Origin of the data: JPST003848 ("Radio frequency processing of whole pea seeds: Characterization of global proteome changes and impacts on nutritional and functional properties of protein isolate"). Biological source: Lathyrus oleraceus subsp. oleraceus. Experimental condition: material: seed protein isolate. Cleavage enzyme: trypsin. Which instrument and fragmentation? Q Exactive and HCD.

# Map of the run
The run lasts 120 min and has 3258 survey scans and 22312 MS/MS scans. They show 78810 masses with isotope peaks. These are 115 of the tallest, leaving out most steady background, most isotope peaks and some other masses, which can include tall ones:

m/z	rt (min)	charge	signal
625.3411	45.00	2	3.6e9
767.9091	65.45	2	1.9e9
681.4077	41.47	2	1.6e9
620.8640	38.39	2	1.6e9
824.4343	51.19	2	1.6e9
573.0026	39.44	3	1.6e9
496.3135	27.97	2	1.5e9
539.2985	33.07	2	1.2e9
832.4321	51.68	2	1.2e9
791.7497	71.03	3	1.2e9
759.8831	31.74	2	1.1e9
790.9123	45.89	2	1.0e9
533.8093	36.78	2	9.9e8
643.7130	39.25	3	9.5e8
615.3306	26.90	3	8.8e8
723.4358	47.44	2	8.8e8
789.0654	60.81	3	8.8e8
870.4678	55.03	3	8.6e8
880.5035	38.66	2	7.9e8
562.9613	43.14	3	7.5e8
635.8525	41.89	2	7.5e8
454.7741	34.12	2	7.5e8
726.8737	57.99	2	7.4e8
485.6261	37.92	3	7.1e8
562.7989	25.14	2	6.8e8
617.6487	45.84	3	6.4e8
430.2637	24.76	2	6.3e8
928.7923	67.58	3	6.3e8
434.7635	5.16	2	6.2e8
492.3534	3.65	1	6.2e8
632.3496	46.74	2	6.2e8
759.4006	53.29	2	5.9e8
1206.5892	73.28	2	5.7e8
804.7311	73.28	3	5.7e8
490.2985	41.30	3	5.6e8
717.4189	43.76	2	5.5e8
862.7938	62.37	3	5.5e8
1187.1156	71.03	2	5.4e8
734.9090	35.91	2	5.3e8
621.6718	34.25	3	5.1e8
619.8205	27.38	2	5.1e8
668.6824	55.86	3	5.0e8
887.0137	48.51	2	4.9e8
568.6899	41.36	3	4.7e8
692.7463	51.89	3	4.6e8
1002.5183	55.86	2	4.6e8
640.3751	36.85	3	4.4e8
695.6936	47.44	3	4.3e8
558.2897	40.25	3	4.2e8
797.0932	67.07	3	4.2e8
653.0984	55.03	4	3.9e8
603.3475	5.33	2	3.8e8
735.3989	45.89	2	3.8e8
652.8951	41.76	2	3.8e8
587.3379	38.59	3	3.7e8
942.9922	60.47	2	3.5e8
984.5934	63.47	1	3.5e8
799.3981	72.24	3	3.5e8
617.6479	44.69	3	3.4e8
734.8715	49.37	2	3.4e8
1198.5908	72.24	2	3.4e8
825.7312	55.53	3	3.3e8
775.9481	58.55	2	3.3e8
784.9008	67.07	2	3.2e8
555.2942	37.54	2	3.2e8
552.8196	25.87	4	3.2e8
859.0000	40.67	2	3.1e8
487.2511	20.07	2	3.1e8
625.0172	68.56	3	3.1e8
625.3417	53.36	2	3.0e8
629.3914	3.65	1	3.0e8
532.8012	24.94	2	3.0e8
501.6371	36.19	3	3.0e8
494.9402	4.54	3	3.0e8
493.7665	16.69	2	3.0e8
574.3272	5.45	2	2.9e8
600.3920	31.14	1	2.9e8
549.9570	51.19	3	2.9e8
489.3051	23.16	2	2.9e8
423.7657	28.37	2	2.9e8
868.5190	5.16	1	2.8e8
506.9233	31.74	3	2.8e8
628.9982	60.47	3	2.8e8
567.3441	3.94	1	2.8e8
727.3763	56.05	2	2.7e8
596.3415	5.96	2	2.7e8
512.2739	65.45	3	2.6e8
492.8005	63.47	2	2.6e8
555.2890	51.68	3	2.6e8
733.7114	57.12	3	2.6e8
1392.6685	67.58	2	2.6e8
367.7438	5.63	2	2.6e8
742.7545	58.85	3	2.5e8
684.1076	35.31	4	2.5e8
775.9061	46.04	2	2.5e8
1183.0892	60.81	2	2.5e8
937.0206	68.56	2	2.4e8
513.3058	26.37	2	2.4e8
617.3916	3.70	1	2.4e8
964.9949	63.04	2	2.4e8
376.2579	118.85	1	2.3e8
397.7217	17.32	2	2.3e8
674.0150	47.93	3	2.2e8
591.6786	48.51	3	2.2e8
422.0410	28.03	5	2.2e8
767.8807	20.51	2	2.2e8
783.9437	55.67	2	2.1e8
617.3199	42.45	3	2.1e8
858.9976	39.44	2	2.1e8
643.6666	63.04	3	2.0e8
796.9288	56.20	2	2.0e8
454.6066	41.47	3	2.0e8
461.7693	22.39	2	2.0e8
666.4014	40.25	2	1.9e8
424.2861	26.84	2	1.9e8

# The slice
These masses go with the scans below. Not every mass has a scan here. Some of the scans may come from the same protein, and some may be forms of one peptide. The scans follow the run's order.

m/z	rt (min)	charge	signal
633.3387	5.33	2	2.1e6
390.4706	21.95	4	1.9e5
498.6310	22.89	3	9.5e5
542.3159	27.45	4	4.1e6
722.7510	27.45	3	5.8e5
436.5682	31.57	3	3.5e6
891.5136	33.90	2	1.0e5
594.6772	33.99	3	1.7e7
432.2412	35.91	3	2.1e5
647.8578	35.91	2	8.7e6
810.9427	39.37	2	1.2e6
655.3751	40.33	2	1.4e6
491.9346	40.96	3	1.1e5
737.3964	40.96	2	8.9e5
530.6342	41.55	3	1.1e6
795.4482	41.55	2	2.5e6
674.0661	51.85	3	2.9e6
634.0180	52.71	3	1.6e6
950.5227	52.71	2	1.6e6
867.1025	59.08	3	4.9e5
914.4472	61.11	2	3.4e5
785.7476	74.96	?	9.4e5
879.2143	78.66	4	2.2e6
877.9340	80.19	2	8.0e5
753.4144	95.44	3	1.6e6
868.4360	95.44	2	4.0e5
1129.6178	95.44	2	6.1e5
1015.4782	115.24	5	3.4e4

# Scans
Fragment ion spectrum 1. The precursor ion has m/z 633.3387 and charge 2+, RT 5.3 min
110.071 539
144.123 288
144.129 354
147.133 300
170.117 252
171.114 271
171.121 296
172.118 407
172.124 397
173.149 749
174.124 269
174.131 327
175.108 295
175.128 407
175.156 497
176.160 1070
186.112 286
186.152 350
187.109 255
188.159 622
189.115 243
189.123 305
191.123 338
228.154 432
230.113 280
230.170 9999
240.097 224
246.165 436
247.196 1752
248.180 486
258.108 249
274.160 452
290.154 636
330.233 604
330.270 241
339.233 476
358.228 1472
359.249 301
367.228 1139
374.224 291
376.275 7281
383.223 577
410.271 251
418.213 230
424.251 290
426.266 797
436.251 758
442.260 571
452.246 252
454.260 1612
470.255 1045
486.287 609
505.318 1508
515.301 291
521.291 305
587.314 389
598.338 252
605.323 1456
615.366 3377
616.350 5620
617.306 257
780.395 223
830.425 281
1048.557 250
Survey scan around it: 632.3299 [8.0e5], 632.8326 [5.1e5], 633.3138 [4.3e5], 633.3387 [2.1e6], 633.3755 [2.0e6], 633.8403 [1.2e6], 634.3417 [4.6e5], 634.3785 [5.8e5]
Peak annotations: nothing assigned
Candidate sequences: not identified

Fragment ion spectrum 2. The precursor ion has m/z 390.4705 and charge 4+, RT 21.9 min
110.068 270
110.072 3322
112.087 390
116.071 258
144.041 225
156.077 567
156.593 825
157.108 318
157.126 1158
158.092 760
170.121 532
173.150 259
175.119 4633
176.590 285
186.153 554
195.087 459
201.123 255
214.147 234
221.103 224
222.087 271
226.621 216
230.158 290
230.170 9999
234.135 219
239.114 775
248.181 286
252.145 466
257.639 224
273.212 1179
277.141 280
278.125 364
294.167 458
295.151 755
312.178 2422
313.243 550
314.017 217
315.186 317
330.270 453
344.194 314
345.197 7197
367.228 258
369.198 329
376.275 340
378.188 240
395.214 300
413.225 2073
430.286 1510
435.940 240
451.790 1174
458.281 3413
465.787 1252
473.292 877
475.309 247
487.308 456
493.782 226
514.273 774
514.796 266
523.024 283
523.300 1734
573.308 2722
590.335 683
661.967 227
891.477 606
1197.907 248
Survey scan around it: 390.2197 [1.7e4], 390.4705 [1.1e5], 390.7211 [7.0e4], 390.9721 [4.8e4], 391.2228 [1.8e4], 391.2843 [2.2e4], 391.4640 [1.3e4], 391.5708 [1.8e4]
Peak annotations: immonium H (110.072) | immonium R-NH3 (112.087) | y2++ (156.593) | y1-H2O+ (157.108) | y1-NH3+ (158.092) | y1+ (175.119) | internal TH-H2O (221.103) | cleaved tag (230.170) | internal TH (239.114) | y4++ (257.639) | y2-H2O+ (294.167) | y2-NH3+ (295.151) | y2+ (312.178) | b1+ (345.197) | y3-H2O+ (395.214) | y3+ (413.225) | a2+ (430.286) | b2+ (458.281) | b4++ (465.787) | internal DK[TMT6plex] (473.292) | y6++ (493.782) | y4+ (514.273) | b5++ (523.300) | b3+ (573.308)
Candidate sequences:
- [TMT6plex]-DLDK[TMT6plex]DTTHR 99%

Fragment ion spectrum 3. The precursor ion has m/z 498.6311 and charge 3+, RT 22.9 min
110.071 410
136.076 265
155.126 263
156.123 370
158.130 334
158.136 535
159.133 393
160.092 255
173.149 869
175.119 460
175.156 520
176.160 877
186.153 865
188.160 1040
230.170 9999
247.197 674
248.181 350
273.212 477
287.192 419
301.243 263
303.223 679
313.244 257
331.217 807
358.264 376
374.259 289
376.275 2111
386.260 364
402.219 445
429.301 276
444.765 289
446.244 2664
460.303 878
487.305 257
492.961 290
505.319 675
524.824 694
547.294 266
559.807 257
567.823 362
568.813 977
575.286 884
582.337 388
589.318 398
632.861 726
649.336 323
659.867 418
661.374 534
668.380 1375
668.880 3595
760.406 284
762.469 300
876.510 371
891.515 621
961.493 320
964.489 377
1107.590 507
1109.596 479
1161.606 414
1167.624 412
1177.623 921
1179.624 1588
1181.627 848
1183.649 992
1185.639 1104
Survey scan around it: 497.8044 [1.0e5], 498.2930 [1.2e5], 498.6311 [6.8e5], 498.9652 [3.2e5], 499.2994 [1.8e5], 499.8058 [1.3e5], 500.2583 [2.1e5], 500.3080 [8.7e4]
Peak annotations: cleaved tag (230.170) | a1+ (303.223) | b1+ (331.217) | y1-H2O+ (358.264) | y1+ (376.275) | b2+ (446.244) | y4++ (460.303) | y2-H2O+ (487.305) | y2+ (505.319) | y5++ (524.824) | a3+ (547.294) | b6++ (559.807) | b3+ (575.286) | y6++ (582.337)
Candidate sequences:
- [TMT6plex]-TDEGK[TMT6plex]EK[TMT6plex] 75%
- other 25%

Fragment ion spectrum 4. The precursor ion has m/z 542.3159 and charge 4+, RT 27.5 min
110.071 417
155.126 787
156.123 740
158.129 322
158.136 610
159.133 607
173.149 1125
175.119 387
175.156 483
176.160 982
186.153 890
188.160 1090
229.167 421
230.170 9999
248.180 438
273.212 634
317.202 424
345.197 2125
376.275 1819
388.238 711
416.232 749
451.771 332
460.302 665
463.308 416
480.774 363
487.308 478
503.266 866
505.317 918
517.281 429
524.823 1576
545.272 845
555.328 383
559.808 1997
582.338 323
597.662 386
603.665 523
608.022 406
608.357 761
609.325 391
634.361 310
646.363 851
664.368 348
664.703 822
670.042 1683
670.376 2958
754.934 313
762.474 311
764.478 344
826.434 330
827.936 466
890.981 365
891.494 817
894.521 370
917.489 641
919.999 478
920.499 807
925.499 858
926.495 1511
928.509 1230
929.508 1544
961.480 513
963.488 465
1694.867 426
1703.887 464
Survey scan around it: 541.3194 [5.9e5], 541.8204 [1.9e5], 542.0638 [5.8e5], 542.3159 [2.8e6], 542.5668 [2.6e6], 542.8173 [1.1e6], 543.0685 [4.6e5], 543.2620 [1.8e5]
Peak annotations: cleaved tag (230.170) | a1+ (317.202) | b1+ (345.197) | y1+ (376.275) | a2+ (388.238) | b2+ (416.232) | b4++ (451.771) | y4++ (460.302) | y2-H2O+ (487.308) | y2+ (505.317) | a3+ (517.281) | y5++ (524.823) | b3+ (545.272) | b6++ (559.808) | y6++ (582.338) | b10+++ (597.662) | y10+++ (608.022) | y10+++ iso1 (608.357)
Candidate sequences:
- [TMT6plex]-DAEK[TMT6plex]TDEGK[TMT6plex]EK[TMT6plex] 99%

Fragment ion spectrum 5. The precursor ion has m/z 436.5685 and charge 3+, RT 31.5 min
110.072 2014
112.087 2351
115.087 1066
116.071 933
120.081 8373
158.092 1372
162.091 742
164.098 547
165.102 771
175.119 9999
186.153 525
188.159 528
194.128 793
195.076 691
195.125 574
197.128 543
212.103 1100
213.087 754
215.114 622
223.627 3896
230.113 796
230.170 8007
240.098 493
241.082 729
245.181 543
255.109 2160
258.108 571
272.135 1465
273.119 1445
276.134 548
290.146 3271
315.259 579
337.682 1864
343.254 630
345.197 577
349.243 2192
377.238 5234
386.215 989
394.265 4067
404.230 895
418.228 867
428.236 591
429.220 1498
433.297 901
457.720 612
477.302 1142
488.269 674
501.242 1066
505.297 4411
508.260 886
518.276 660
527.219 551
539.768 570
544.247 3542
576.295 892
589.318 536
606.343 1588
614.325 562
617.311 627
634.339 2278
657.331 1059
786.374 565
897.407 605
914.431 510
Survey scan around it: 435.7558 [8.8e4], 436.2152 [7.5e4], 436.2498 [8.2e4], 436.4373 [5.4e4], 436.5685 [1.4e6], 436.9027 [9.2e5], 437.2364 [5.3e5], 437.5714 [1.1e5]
Peak annotations: immonium R-NH3 (112.087) | immonium F (120.081) | y1-NH3+ (158.092) | y1+ (175.119) | y3-NH3++ (215.114) | y3++ (223.627) | internal QE-CO (230.113) | cleaved tag (230.170) | internal QE-H2O (240.098) | internal QE (258.108) | y2-H2O+ (272.135) | y2-NH3+ (273.119) | y2+ (290.146) | y5++ (337.682) | a1+ (349.243) | b1+ (377.238) | y3-H2O+ (428.236) | y3-NH3+ (429.220) | y7-NH3++ (457.720) | a2+ (477.302) | b2-NH3+ (488.269) | b2+ (505.297) | y4-NH3+ (544.247) | a3+ (606.343) | b3-NH3+ (617.311) | b3+ (634.339) | y5-NH3+ (657.331) | y6-NH3+ (786.374) | y7-NH3+ (914.431)
Candidate sequences:
- [TMT6plex]-FQELDRDR 99%

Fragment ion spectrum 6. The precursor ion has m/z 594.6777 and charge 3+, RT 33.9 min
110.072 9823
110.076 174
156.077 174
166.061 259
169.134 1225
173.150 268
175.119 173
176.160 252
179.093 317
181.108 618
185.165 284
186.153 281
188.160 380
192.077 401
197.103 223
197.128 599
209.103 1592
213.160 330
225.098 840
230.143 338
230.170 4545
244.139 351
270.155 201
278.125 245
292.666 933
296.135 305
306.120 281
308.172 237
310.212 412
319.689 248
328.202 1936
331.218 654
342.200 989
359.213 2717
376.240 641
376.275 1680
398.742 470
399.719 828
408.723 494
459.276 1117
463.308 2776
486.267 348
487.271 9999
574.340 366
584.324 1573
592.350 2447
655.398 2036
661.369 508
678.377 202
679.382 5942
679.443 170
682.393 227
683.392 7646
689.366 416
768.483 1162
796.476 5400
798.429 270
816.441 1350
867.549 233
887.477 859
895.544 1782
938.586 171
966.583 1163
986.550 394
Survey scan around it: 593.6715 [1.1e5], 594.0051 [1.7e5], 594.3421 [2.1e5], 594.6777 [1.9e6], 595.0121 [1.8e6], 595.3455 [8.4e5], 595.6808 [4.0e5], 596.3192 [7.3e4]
Peak annotations: immonium H (110.072) | internal PV-CO (169.134) | internal AH-CO (181.108) | internal VI-CO (185.165) | internal HS-CO (197.103) | internal PV (197.128) | internal AH (209.103) | internal VI (213.160) | internal HS (225.098) | cleaved tag (230.170) | internal AHS-H2O (278.125) | internal AHS (296.135) | internal VAH (308.172) | internal PVI (310.212) | a1+ (331.218) | b1+ (359.213) | y1+ (376.275) | y5-H2O++ (399.719) | y5++ (408.723) | a2+ (459.276) | y2+ (463.308) | b2+ (487.271) | y3-H2O+ (574.340) | b3+ (584.324) | y3+ (592.350) | a4+ (655.398) | y4-H2O+ (661.369) | y4+ (679.382) | b4+ (683.392) | a5+ (768.483) | b5+ (796.476) | y5-H2O+ (798.429) | y5+ (816.441) | a6+ (867.549) | y6+ (887.477) | b6+ (895.544) | a7+ (938.586) | b7+ (966.583) | y7+ (986.550)
Candidate sequences:
- [TMT6plex]-EQPVIVAHSESK[TMT6plex] 99%

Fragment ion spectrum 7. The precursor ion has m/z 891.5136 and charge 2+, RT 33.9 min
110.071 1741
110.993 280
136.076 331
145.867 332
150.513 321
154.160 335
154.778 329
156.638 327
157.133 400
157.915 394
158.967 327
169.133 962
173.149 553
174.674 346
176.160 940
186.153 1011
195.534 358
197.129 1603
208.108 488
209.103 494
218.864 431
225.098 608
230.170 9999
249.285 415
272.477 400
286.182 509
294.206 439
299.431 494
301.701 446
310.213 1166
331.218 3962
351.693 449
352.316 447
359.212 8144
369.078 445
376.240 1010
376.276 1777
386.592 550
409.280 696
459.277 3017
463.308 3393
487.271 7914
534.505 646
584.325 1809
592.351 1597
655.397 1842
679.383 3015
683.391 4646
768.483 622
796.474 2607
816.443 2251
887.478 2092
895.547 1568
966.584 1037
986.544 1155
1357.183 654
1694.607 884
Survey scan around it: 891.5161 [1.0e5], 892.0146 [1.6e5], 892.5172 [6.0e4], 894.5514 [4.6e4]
The same neutral mass as scan 6, at another charge and at about the same time. Shared peaks include that scan's b7+, y1+, y2+, y3+, y4+, y5+, y6+ and y7+.
Peak annotations: immonium H (110.071) | internal PV-CO (169.133) | internal PV (197.129) | internal AH (209.103) | internal HS (225.098) | cleaved tag (230.170) | internal PVI (310.213) | a1+ (331.218) | b1+ (359.212) | y1+ (376.276) | internal PVIV (409.280) | a2+ (459.277) | y2+ (463.308) | b2+ (487.271) | b3+ (584.325) | y3+ (592.351) | a4+ (655.397) | y4+ (679.383) | b4+ (683.391) | a5+ (768.483) | b5+ (796.474) | y5+ (816.443) | y6+ (887.478) | b6+ (895.547) | b7+ (966.584) | y7+ (986.544)
Candidate sequences:
- [TMT6plex]-EQPVIVAHSESK[TMT6plex] 99%

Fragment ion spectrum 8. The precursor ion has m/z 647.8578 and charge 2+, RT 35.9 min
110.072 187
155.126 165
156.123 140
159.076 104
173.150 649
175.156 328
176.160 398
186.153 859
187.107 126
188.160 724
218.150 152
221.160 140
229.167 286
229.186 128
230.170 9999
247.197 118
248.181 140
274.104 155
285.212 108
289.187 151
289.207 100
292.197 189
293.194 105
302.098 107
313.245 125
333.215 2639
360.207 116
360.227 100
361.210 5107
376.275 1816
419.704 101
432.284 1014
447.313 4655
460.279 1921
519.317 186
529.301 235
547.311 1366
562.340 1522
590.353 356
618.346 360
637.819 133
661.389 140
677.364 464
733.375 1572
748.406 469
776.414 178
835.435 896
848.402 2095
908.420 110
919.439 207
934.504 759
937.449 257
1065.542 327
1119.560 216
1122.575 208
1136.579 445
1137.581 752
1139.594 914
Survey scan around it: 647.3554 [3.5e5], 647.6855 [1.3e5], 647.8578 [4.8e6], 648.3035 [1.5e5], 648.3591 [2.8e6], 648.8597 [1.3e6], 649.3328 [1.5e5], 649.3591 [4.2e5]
Peak annotations: internal SA (159.076) | internal VS (187.107) | cleaved tag (230.170) | internal SAD (274.104) | internal ADD (302.098) | a1+ (333.215) | b1+ (361.210) | y1+ (376.275) | a2+ (432.284) | y2+ (447.313) | b2+ (460.279) | a3+ (519.317) | b3-H2O+ (529.301) | b3+ (547.311) | y3+ (562.340) | a4+ (590.353) | b4+ (618.346) | y4+ (677.364) | b5+ (733.375) | y5+ (748.406) | y6+ (835.435) | b6+ (848.402) | b7+ (919.439) | y7+ (934.504)
Candidate sequences:
- [TMT6plex]-MVSADDAK[TMT6plex] 99%

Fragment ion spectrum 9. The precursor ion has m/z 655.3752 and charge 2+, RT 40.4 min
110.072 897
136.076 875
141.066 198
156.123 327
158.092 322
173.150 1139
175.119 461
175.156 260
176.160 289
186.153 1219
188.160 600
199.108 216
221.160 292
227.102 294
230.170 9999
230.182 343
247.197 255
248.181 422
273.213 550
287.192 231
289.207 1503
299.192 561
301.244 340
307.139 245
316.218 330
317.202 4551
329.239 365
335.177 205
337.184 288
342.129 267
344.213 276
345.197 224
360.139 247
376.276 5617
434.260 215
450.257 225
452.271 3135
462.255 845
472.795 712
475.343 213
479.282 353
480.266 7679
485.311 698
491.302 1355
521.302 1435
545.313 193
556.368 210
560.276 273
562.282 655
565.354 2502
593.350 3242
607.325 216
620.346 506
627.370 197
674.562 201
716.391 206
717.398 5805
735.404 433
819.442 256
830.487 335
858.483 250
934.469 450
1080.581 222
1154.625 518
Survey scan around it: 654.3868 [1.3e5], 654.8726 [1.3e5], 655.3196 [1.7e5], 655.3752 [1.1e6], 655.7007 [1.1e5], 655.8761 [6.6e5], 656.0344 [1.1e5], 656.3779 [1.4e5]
Peak annotations: immonium Y (136.076) | internal PE-CO (199.108) | internal PE (227.102) | cleaved tag (230.170) | a1+ (289.207) | b1+ (317.202) | internal PED (342.129) | y1+ (376.276) | a2+ (452.271) | b2-H2O+ (462.255) | b2+ (480.266) | y2+ (491.302) | a3+ (565.354) | b3+ (593.350) | y3+ (620.346) | y4+ (717.398) | b5+ (819.442) | y5+ (830.487) | b6+ (934.469)
Candidate sequences:
- [TMT6plex]-SYIPEDK[TMT6plex] 99%

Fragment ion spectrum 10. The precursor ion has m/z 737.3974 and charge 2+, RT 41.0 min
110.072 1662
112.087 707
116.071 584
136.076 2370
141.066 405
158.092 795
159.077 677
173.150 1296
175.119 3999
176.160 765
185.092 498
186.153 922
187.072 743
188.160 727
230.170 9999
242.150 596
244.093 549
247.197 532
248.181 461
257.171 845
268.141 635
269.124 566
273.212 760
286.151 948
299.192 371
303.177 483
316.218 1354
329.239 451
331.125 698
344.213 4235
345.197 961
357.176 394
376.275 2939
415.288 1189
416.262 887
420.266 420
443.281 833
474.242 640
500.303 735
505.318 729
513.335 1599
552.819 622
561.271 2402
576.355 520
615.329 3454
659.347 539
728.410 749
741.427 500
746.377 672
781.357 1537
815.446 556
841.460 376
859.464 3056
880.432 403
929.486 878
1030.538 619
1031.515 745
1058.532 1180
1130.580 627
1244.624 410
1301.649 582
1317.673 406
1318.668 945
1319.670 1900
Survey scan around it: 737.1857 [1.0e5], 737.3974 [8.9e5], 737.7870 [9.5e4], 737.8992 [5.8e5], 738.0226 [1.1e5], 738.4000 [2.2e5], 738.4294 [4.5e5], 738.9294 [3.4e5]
Peak annotations: immonium R-NH3 (112.087) | y1-NH3+ (158.092) | y1+ (175.119) | cleaved tag (230.170) | internal GGE (244.093) | y2-NH3+ (286.151) | y2+ (303.177) | a1+ (316.218) | internal SGGE (331.125) | b1+ (344.213) | internal GGEL (357.176) | a2+ (415.288) | y3+ (416.262) | b2+ (443.281) | b3+ (500.303) | b4+ (615.329) | y6+ (659.347) | b5+ (728.410) | y7+ (746.377) | b6+ (815.446) | y8-H2O+ (841.460) | y8+ (859.464) | b8+ (929.486) | a9+ (1030.538) | y10+ (1031.515) | b9+ (1058.532) | y11+ (1130.580)
Candidate sequences:
- [TMT6plex]-NVGDLSGGELQR 99%

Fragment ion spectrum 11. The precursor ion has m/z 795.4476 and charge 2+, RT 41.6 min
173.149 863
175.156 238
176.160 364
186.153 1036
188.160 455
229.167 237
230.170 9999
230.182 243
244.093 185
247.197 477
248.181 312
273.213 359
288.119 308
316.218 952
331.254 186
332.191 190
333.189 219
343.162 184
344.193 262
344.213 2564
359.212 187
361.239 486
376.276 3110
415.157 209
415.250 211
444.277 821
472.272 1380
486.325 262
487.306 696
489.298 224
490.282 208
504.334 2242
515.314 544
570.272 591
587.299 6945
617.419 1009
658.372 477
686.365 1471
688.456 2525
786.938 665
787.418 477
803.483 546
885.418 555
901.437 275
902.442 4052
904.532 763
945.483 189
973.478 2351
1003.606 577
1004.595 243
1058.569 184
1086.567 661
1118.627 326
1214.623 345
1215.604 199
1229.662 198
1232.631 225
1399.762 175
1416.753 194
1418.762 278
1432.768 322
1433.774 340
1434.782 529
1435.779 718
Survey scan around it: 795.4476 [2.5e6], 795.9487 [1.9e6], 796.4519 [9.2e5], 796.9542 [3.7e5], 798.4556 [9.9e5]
Peak annotations: cleaved tag (230.170) | internal QD (244.093) | internal TDA (288.119) | a1+ (316.218) | internal QDV (343.162) | b1+ (344.213) | y1+ (376.276) | a2+ (444.277) | b2+ (472.272) | y2-H2O+ (486.325) | y2-NH3+ (487.306) | y2+ (504.334) | b3-NH3+ (570.272) | b3+ (587.299) | y3+ (617.419) | a4+ (658.372) | b4+ (686.365) | y4+ (688.456) | precursor-NH3++ (786.938) | b5+ (787.418) | y5+ (803.483) | b6-NH3+ (885.418) | b6+ (902.442) | y6+ (904.532) | a7+ (945.483) | b7+ (973.478) | y7+ (1003.606) | a8+ (1058.569) | b8+ (1086.567) | y8+ (1118.627) | b9+ (1214.623) | y9-NH3+ (1229.662)
Candidate sequences:
- [TMT6plex]-NQDVTDAIQK[TMT6plex] 99%

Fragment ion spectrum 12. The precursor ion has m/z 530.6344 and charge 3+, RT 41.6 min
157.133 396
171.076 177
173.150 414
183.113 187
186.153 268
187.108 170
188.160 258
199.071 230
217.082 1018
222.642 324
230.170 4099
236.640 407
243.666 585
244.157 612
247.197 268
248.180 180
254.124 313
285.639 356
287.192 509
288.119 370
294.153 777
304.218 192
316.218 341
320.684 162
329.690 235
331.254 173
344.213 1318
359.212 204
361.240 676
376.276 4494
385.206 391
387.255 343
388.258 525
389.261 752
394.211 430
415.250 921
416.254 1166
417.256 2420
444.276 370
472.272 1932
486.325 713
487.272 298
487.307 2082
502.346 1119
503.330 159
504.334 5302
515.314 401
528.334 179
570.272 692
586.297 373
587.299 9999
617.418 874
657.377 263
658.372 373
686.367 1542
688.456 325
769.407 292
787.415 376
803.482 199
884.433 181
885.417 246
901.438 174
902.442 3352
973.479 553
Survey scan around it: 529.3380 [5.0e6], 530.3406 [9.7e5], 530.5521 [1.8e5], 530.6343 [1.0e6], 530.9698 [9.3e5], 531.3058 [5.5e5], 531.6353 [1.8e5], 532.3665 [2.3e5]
The same neutral mass as scan 11, in a different charge state and at about the same time. Recurring here: that scan's b5+, b6+, b7+, y1+, y2+, y3+, y4+ and y5+.
Peak annotations: internal TD-H2O (199.071) | internal TD (217.082) | cleaved tag (230.170) | y2-NH3++ (244.157) | internal TDA (288.119) | a1+ (316.218) | b1+ (344.213) | y1+ (376.276) | a2+ (444.276) | b2+ (472.272) | y2-H2O+ (486.325) | y2-NH3+ (487.307) | y2+ (504.334) | b3-NH3+ (570.272) | b3+ (587.299) | y3+ (617.418) | a4+ (658.372) | b4+ (686.367) | y4+ (688.456) | b5-H2O+ (769.407) | b5+ (787.415) | y5+ (803.482) | b6-H2O+ (884.433) | b6-NH3+ (885.417) | b6+ (902.442) | b7+ (973.479)
Candidate sequences:
- [TMT6plex]-NQDVTDAIQK[TMT6plex] 99%

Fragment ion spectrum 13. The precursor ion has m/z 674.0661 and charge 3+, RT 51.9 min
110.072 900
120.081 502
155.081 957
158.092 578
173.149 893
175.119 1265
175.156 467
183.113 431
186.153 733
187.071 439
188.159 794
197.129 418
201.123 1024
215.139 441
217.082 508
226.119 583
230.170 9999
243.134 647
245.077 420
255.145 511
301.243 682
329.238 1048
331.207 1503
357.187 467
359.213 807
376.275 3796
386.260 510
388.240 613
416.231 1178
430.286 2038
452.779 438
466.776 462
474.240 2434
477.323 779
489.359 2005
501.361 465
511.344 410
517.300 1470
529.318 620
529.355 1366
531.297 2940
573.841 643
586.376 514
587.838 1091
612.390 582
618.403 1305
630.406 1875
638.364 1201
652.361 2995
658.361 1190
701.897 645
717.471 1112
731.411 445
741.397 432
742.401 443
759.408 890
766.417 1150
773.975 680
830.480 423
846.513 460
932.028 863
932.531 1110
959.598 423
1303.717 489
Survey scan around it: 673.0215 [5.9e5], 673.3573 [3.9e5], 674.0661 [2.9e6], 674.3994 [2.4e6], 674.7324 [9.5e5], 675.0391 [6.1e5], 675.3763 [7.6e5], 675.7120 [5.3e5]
Peak annotations: cleaved tag (230.170) | b1+ (359.213) | y1+ (376.275) | b4++ (466.776) | b2+ (474.240) | y2+ (489.359) | b5++ (531.297) | b6++ (587.838) | y3+ (618.403) | b7++ (652.361) | b8++ (701.897) | y4+ (717.471) | b9++ (766.417) | y9++ (773.975) | y5+ (846.513) | y6+ (959.598) | b7+ (1303.717)
Candidate sequences:
- [TMT6plex]-EDK[TMT6plex]TELEVELK[TMT6plex] 99%

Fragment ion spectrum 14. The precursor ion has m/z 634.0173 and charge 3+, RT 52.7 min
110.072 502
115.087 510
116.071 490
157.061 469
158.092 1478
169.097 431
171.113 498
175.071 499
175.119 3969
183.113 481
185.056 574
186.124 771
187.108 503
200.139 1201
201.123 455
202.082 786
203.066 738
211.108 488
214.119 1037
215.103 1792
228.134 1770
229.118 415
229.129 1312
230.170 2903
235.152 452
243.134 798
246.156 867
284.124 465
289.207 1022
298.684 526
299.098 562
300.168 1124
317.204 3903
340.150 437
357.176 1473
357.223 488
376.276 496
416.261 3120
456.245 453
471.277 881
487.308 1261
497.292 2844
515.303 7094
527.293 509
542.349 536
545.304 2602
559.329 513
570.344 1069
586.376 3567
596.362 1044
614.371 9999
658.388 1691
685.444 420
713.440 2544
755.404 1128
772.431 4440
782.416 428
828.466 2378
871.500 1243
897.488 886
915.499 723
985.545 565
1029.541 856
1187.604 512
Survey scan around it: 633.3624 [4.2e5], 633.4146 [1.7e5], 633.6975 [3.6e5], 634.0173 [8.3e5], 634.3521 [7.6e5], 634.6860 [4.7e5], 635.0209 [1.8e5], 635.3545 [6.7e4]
Peak annotations: y1-NH3+ (158.092) | internal VA (171.113) | internal DS-CO (175.071) | y1+ (175.119) | internal TV-H2O (183.113) | internal DS-H2O (185.056) | internal NV-CO (186.124) | internal VD-CO (187.108) | internal NL-CO (200.139) | internal TV (201.123) | internal SN (202.082) | internal DS (203.066) | internal EV-H2O (211.108) | internal NV (214.119) | internal VD (215.103) | internal NL (228.134) | internal EV (229.118) | y2-NH3+ (229.129) | cleaved tag (230.170) | internal LE (243.134) | y2+ (246.156) | a1+ (289.207) | y3-NH3+ (300.168) | b1+ (317.204) | internal NLE (357.176) | y4+ (416.261) | internal VNLE (456.245) | a3+ (487.308) | b3-H2O+ (497.292) | b3+ (515.303) | y5-H2O+ (527.293) | y5+ (545.304) | a4+ (586.376) | b4-H2O+ (596.362) | b4+ (614.371) | y6+ (658.388) | a5+ (685.444) | b5+ (713.440) | y7-NH3+ (755.404) | y7+ (772.431) | b6+ (828.466) | y8+ (871.500) | b7-H2O+ (897.488) | b7+ (915.499) | y9+ (985.545) | b8+ (1029.541) | y11+ (1187.604)
Candidate sequences:
- [TMT6plex]-SPTVVDSNVNLEVAAR 99%

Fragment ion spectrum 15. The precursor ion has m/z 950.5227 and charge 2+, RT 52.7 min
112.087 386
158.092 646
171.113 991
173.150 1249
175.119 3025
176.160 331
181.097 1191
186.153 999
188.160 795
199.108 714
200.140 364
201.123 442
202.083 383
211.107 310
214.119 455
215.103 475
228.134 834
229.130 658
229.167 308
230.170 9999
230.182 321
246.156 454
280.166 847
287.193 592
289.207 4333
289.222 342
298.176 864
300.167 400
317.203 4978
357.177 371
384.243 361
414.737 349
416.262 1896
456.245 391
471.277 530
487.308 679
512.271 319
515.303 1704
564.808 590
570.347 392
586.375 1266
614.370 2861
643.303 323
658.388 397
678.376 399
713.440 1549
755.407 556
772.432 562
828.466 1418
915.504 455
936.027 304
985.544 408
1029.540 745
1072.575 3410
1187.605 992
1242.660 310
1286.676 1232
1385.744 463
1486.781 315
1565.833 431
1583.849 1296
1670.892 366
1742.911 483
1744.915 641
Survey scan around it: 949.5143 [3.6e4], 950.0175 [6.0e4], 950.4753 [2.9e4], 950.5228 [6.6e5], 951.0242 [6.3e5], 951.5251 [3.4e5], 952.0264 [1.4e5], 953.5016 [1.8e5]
The same neutral mass as scan 14, at another charge and at about the same time. Shared peaks include that scan's b8+, y1+, y2+, y4+, y6+, y7+, y9+ and y11+.
Peak annotations: immonium R-NH3 (112.087) | y1-NH3+ (158.092) | internal VA (171.113) | y1+ (175.119) | internal PT-H2O (181.097) | internal PT (199.108) | internal NL-CO (200.140) | internal TV (201.123) | internal SN (202.083) | internal NV (214.119) | internal VD (215.103) | internal NL (228.134) | y2-NH3+ (229.130) | cleaved tag (230.170) | y2+ (246.156) | internal PTV-H2O (280.166) | a1+ (289.207) | internal PTV (298.176) | y3-NH3+ (300.167) | b1+ (317.203) | internal NLE (357.177) | y4+ (416.262) | internal VNLE (456.245) | a3+ (487.308) | internal PTVVD (512.271) | b3+ (515.303) | a4+ (586.375) | b4+ (614.370) | y6+ (658.388) | b5+ (713.440) | y7-NH3+ (755.407) | y7+ (772.432) | b6+ (828.466) | b7+ (915.504) | y9+ (985.544) | b8+ (1029.540) | y10+ (1072.575) | y11+ (1187.605) | b10+ (1242.660) | y12+ (1286.676) | y13+ (1385.744) | y14+ (1486.781) | b13-H2O+ (1565.833) | b13+ (1583.849)
Candidate sequences:
- [TMT6plex]-SPTVVDSNVNLEVAAR 99%

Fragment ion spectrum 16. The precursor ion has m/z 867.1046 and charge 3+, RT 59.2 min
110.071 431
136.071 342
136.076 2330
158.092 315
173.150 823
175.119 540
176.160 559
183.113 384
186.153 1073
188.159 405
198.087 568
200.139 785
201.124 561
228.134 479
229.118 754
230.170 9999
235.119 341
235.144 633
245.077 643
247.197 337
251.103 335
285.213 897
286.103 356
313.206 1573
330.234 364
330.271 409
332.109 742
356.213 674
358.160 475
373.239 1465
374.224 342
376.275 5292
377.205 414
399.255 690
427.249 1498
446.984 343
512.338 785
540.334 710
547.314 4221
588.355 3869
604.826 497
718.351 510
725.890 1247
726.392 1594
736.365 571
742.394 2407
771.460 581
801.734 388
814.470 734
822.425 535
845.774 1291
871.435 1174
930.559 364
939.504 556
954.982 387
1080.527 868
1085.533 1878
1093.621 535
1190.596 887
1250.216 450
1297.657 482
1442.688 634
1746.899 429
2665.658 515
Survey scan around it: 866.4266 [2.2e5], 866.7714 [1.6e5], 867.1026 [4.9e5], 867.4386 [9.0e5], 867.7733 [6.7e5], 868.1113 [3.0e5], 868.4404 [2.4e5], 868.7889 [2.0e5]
Peak annotations: immonium Y (136.076) | cleaved tag (230.170) | internal SDE (332.109) | internal DLE (358.160) | y1+ (376.275) | b1+ (377.205) | b2-CH4SO+ (427.249) | b3-CH4SO+ (540.334) | y7++ (547.314) | y3+ (588.355) | y8++ (604.826) | y10++ (725.890) | y10++ iso1 (726.392) | b5-CH4SO+ (742.394) | precursor-CH4SO+++ (845.774) | b6-CH4SO+ (871.435) | y6+ (930.559) | b8-CH4SO+ (1085.533) | y7+ (1093.621) | b11-CH4SO+ (1442.688)
Candidate sequences:
- [TMT6plex]-M[Oxidation]NLSDEVDLEDYVSRPDK[TMT6plex] 90%

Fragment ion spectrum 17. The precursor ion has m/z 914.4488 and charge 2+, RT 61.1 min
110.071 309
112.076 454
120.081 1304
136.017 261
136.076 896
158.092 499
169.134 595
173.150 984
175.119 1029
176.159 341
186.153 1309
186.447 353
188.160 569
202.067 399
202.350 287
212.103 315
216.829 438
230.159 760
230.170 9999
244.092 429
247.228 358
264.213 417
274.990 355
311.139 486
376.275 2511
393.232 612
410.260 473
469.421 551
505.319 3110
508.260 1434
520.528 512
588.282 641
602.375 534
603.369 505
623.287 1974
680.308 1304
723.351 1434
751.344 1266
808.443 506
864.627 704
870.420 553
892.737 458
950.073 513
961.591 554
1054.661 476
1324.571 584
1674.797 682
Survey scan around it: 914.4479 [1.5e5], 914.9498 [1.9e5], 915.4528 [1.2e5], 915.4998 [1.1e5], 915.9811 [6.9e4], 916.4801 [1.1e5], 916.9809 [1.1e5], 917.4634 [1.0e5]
Peak annotations: immonium F (120.081) | immonium Y (136.076) | cleaved tag (230.170) | internal DGA (244.092) | y1+ (376.275) | b1+ (393.232) | y2+ (505.319) | b2+ (508.260) | b3+ (623.287) | b4+ (680.308) | a5+ (723.351) | b5+ (751.344)
Candidate sequences:
- [TMT6plex]-YDDGAFYFDEK[TMT6plex] 90%

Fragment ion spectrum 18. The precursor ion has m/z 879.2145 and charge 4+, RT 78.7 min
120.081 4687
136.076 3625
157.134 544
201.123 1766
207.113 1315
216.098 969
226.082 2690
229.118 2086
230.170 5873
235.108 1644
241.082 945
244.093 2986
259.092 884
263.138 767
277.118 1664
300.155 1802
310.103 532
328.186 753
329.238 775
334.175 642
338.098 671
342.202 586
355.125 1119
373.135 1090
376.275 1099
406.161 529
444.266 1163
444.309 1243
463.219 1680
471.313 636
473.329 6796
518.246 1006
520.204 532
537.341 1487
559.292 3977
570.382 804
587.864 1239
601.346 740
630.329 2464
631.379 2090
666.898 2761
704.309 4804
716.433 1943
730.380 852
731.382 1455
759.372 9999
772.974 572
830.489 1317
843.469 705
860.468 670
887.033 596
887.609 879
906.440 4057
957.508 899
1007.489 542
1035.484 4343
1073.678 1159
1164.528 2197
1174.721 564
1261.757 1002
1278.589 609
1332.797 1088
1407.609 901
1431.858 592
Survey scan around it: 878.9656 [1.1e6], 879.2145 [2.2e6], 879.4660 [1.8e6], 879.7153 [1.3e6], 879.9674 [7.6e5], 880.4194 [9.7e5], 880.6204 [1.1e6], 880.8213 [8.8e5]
Peak annotations: immonium F (120.081) | immonium Y (136.076) | internal EV-CO (201.123) | internal YA-CO (207.113) | internal EN-CO (216.098) | internal EN-H2O (226.082) | internal EV (229.118) | cleaved tag (230.170) | internal YA (235.108) | internal EE-H2O (241.082) | internal EN (244.093) | internal EE (259.092) | internal VY (263.138) | internal EF (277.118) | internal AID (300.155) | internal DIV (328.186) | b1+ (329.238) | internal VYA (334.175) | internal IDI (342.202) | internal EEN-H2O (355.125) | internal EEN (373.135) | y1+ (376.275) | internal EFE (406.161) | b2+ (444.266) | y4++ (444.309) | internal EVYA (463.219) | y2+ (473.329) | internal FEEN (520.204) | y6++ (537.341) | b3+ (559.292) | y7++ (587.864) | b4+ (630.329) | y8++ (631.379) | y9++ (666.898) | y10++ (716.433) | a5+ (731.382) | b5+ (759.372) | y11++ (772.974) | y12++ (830.489) | y13++ (887.033) | y4+ (887.609) | b6+ (906.440) | a7+ (1007.489) | b7+ (1035.484) | y6+ (1073.678) | b8+ (1164.528) | y7+ (1174.721) | y8+ (1261.757) | y9+ (1332.797) | b10+ (1407.609) | y10+ (1431.858)
Candidate sequences:
- [TMT6plex]-VDDAEFEENEVYAIDIVASTGEGK[TMT6plex]PK[TMT6plex] with an M+1 precursor 99%

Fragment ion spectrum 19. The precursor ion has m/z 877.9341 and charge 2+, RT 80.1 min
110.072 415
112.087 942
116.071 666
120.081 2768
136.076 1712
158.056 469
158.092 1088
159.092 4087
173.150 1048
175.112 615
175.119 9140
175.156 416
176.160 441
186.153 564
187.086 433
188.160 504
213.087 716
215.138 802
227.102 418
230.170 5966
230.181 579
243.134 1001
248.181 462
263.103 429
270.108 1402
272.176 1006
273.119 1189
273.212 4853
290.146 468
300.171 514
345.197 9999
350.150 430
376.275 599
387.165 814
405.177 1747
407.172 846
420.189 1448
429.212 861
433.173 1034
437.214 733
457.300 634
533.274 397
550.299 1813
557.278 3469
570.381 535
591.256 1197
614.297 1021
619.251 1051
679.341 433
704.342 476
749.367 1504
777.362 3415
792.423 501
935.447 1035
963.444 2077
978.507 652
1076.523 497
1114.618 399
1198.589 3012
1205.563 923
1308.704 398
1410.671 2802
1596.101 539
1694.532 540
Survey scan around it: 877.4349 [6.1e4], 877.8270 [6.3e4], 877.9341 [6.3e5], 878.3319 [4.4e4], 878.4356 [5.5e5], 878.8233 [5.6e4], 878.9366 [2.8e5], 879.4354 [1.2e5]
Peak annotations: immonium R-NH3 (112.087) | immonium F (120.081) | immonium Y (136.076) | y1-NH3+ (158.092) | immonium W (159.092) | y1+ (175.119) | internal PD (213.087) | internal IE-CO (215.138) | cleaved tag (230.170) | internal IE (243.134) | internal FD (263.103) | internal PDG (270.108) | internal WI-CO (272.176) | y2-NH3+ (273.119) | y2+ (290.146) | internal WI (300.171) | b1+ (345.197) | internal YW (350.150) | internal GYW (407.172) | y3-NH3+ (420.189) | internal WIE (429.212) | internal PDGY (433.173) | y3+ (437.214) | y4-NH3+ (533.274) | y4+ (550.299) | b3+ (557.278) | b4+ (614.297) | internal PDGYW (619.251) | y5+ (679.341) | a5+ (749.367) | b5+ (777.362) | y6+ (792.423) | a6+ (935.447) | b6+ (963.444) | y7+ (978.507) | b7+ (1076.523) | y9+ (1198.589) | b8+ (1205.563) | y11+ (1410.671)
Candidate sequences:
- [TMT6plex]-DPDGYWIEIFDR 99%

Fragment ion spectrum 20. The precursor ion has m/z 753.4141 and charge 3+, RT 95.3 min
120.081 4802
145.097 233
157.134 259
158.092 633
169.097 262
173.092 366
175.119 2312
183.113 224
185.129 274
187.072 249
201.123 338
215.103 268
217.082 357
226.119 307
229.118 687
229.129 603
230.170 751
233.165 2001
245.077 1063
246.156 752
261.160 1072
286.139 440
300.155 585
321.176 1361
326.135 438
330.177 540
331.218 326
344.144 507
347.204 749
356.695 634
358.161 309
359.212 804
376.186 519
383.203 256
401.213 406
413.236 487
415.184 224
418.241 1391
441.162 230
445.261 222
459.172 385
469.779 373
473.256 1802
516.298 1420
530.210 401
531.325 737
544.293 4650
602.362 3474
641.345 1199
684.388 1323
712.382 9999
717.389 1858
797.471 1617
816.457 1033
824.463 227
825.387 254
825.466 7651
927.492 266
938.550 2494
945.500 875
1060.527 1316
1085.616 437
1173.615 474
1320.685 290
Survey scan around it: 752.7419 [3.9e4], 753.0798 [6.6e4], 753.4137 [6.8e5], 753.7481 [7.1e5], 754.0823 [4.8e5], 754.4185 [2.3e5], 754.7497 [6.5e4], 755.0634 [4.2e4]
Peak annotations: immonium F (120.081) | internal AT-CO (145.097) | internal AI-CO (157.134) | y1-NH3+ (158.092) | internal AP (169.097) | internal AT (173.092) | y1+ (175.119) | internal AI (185.129) | internal DA (187.072) | internal ID-CO (201.123) | internal VD (215.103) | internal DE-CO (217.082) | internal ID (229.118) | y2-NH3+ (229.129) | cleaved tag (230.170) | internal IF-CO (233.165) | internal DE (245.077) | y2+ (246.156) | internal IF (261.160) | internal VDA (286.139) | internal DAI (300.155) | internal DEV-H2O (326.135) | y3-NH3+ (330.177) | a1+ (331.218) | internal DEV (344.144) | y3+ (347.204) | internal IDE (358.161) | b1+ (359.212) | internal FID (376.186) | y4-NH3+ (401.213) | internal EVDA (415.184) | y4+ (418.241) | a2+ (445.261) | internal DEVD (459.172) | b2+ (473.256) | a3+ (516.298) | y5+ (531.325) | b3+ (544.293) | y6+ (602.362) | b4+ (641.345) | a5+ (684.388) | b5+ (712.382) | y7+ (717.389) | a6+ (797.471) | y8+ (816.457) | b6+ (825.466) | y9-H2O+ (927.492) | b7+ (938.550) | y9+ (945.500) | y10+ (1060.527) | b8+ (1085.616) | y11+ (1173.615) | y12+ (1320.685)
Candidate sequences:
- [TMT6plex]-ENAPAIIFIDEVDAIATAR 99%

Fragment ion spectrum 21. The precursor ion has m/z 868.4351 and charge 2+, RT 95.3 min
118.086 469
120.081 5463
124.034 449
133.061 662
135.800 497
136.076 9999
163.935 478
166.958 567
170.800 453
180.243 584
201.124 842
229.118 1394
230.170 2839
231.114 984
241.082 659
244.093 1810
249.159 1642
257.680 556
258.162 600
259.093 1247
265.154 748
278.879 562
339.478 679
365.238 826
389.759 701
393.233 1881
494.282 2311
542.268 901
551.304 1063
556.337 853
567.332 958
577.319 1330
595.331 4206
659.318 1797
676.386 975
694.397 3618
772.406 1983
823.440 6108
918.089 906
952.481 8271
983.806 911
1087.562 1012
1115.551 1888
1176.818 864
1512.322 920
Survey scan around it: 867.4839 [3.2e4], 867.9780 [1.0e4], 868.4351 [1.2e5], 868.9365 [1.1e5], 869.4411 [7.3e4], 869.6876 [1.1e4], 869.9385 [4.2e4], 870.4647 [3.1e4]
Peak annotations: y1+ (118.086) | immonium F (120.081) | immonium Y (136.076) | internal TV (201.124) | internal VE (229.118) | cleaved tag (230.170) | internal EE-H2O (241.082) | internal DQ (244.093) | internal EE (259.093) | y2+ (265.154) | a1+ (365.238) | b1+ (393.233) | b2+ (494.282) | a3+ (567.332) | b3-H2O+ (577.319) | b3+ (595.331) | b4-H2O+ (676.386) | b4+ (694.397) | b5+ (823.440) | b6+ (952.481) | b7+ (1115.551)
Candidate sequences:
- [TMT6plex]-YTTVEEYLDQFV 99%

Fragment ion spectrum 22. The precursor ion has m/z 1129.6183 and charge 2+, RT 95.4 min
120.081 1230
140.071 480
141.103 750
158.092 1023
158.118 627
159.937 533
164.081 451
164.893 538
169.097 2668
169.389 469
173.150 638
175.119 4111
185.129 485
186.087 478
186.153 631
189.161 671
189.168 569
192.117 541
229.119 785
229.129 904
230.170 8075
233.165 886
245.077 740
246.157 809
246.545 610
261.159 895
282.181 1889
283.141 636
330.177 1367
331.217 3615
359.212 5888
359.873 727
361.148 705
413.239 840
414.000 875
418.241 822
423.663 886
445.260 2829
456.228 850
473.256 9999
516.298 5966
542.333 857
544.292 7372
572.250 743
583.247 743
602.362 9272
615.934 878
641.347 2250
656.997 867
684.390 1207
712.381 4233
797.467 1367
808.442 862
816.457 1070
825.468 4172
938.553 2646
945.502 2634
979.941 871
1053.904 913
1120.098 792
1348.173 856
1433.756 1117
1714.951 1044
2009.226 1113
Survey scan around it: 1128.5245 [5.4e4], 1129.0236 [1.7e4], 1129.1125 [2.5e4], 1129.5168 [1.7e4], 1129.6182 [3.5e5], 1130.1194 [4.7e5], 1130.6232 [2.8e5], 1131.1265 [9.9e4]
The same neutral mass as scan 20, at another charge and at about the same time. Recurring here: scan 20's b6+, b7+, y1+, y2+, y4+, y6+, y8+ and y9+.
Peak annotations: immonium F (120.081) | internal AP-CO (141.103) | y1-NH3+ (158.092) | internal AP (169.097) | y1+ (175.119) | internal AI (185.129) | internal NA (186.087) | internal ID (229.119) | y2-NH3+ (229.129) | cleaved tag (230.170) | internal IF-CO (233.165) | internal DE (245.077) | y2+ (246.157) | internal IF (261.159) | internal PAI (282.181) | internal NAP (283.141) | y3-NH3+ (330.177) | a1+ (331.217) | b1+ (359.212) | y4+ (418.241) | a2+ (445.260) | b2-NH3+ (456.228) | b2+ (473.256) | a3+ (516.298) | internal PAIIF (542.333) | b3+ (544.292) | y6+ (602.362) | b4+ (641.347) | a5+ (684.390) | b5+ (712.381) | a6+ (797.467) | b6-NH3+ (808.442) | y8+ (816.457) | b6+ (825.468) | b7+ (938.553) | y9+ (945.502) | y13+ (1433.756) | y16+ (1714.951)
Candidate sequences:
- [TMT6plex]-ENAPAIIFIDEVDAIATAR 99%

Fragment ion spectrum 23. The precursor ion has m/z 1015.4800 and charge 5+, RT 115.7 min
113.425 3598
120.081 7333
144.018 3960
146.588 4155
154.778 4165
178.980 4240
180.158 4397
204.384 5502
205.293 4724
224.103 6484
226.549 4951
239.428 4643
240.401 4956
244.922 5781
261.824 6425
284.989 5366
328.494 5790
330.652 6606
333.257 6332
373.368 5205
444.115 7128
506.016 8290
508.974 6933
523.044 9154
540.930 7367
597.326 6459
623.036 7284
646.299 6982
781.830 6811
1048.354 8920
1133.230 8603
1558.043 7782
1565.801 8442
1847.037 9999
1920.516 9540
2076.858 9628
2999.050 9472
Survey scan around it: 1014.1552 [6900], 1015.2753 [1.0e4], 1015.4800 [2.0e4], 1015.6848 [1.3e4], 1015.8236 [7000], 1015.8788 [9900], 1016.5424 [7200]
Peak annotations: nothing assigned
Candidate sequences: no confident match

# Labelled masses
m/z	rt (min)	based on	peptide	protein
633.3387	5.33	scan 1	not assigned	-
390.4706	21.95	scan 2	[TMT6plex]-DLDK[TMT6plex]DTTHR	ABC transporter E member 2 (A0A9D5A1X5)
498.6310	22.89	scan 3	[TMT6plex]-TDEGK[TMT6plex]EK[TMT6plex] (uncertain)	Uncharacterized protein (A0A9D5GW67), if the peptide is right
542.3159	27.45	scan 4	[TMT6plex]-DAEK[TMT6plex]TDEGK[TMT6plex]EK[TMT6plex]	Uncharacterized protein (A0A9D5GW67)
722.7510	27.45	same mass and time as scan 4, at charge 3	[TMT6plex]-DAEK[TMT6plex]TDEGK[TMT6plex]EK[TMT6plex]	Uncharacterized protein (A0A9D5GW67)
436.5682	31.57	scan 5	[TMT6plex]-FQELDRDR	EF-hand domain-containing protein (A0A9D4VT33)
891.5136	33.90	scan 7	[TMT6plex]-EQPVIVAHSESK[TMT6plex]	EF-hand domain-containing protein (A0A9D4VT33)
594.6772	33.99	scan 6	[TMT6plex]-EQPVIVAHSESK[TMT6plex]	EF-hand domain-containing protein (A0A9D4VT33)
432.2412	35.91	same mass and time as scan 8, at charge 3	[TMT6plex]-MVSADDAK[TMT6plex]	EF-hand domain-containing protein (A0A9D4VT33)
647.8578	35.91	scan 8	[TMT6plex]-MVSADDAK[TMT6plex]	EF-hand domain-containing protein (A0A9D4VT33)
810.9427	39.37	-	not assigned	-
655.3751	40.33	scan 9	[TMT6plex]-SYIPEDK[TMT6plex]	Variant 3, Phenylcoumaran benzylic ether reductase Betv6 (A0A9D5A9G6)
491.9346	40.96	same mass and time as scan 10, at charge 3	[TMT6plex]-NVGDLSGGELQR	ABC transporter E member 2 (A0A9D5A1X5)
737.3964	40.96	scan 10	[TMT6plex]-NVGDLSGGELQR	ABC transporter E member 2 (A0A9D5A1X5)
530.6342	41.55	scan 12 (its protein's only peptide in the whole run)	[TMT6plex]-NQDVTDAIQK[TMT6plex]	ERBB-3 BINDING PROTEIN 1 (A0A9D4X406) (rests on one peptide)
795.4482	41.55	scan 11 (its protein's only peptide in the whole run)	[TMT6plex]-NQDVTDAIQK[TMT6plex]	ERBB-3 BINDING PROTEIN 1 (A0A9D4X406) (rests on one peptide)
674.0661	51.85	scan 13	[TMT6plex]-EDK[TMT6plex]TELEVELK[TMT6plex]	Uncharacterized protein (A0A9D5GW67)
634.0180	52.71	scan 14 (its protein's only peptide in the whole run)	[TMT6plex]-SPTVVDSNVNLEVAAR	Aldehyde dehydrogenase (A0A9D5AFH7) (rests on one peptide)
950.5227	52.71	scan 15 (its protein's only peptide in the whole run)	[TMT6plex]-SPTVVDSNVNLEVAAR	Aldehyde dehydrogenase (A0A9D5AFH7) (rests on one peptide)
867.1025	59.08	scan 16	[TMT6plex]-M[Oxidation]NLSDEVDLEDYVSRPDK[TMT6plex]	26S proteasome regulatory subunit 6B homolog (A0A9D4WV34)
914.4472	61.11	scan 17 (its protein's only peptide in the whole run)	[TMT6plex]-YDDGAFYFDEK[TMT6plex]	Dolichyl-diphosphooligosaccharide--protein glycosyltransferase subunit 2 (A0A9D5A592) (rests on one peptide)
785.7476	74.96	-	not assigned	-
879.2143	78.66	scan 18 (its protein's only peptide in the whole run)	[TMT6plex]-VDDAEFEENEVYAIDIVASTGEGK[TMT6plex]PK[TMT6plex] with an M+1 precursor	ERBB-3 BINDING PROTEIN 1 (A0A9D4X406) (rests on one peptide)
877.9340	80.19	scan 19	[TMT6plex]-DPDGYWIEIFDR	Lactoylglutathione lyase (A0A9D4ZYU4)
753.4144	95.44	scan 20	[TMT6plex]-ENAPAIIFIDEVDAIATAR	26S proteasome regulatory subunit 6B homolog (A0A9D4WV34)
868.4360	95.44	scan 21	[TMT6plex]-YTTVEEYLDQFV	Variant 3, Phenylcoumaran benzylic ether reductase Betv6 (A0A9D5A9G6)
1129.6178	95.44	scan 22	[TMT6plex]-ENAPAIIFIDEVDAIATAR	26S proteasome regulatory subunit 6B homolog (A0A9D4WV34)
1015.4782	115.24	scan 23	not assigned	-

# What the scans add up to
- Scans 2 and 10: 2 peptides of ABC transporter E member 2 (KIW84_076911, A0A9D5A1X5). These scans cover residues 78-86 and 213-224 of its 606 residues.
- Scans 4 and 13: 2 peptides of Uncharacterized protein (KIW84_012355, A0A9D5GW67). These scans cover residues 23-33 and 261-271 of its 403 residues. Scan 3 may belong here too.
- Scans 5, 6, 7 and 8: 3 peptides of EF-hand domain-containing protein (KIW84_074077, A0A9D4VT33). These scans cover residues 35-42, 222-233 and 305-312 of its 369 residues.
- Scans 9 and 21: 2 peptides of Variant 3, Phenylcoumaran benzylic ether reductase Betv6 (KIW84_050533, A0A9D5A9G6). These scans cover residues 243-249 and 299-310 of its 310 residues.
- Scans 11, 12 and 18: 2 peptides of ERBB-3 BINDING PROTEIN 1 (KIW84_056729, A0A9D4X406). These scans cover residues 161-170 and 209-234 of its 396 residues.
- Scans 16, 20 and 22: 2 peptides of 26S proteasome regulatory subunit 6B homolog (KIW84_054213, A0A9D4WV34). These scans cover residues 256-274 and 352-369 of its 418 residues.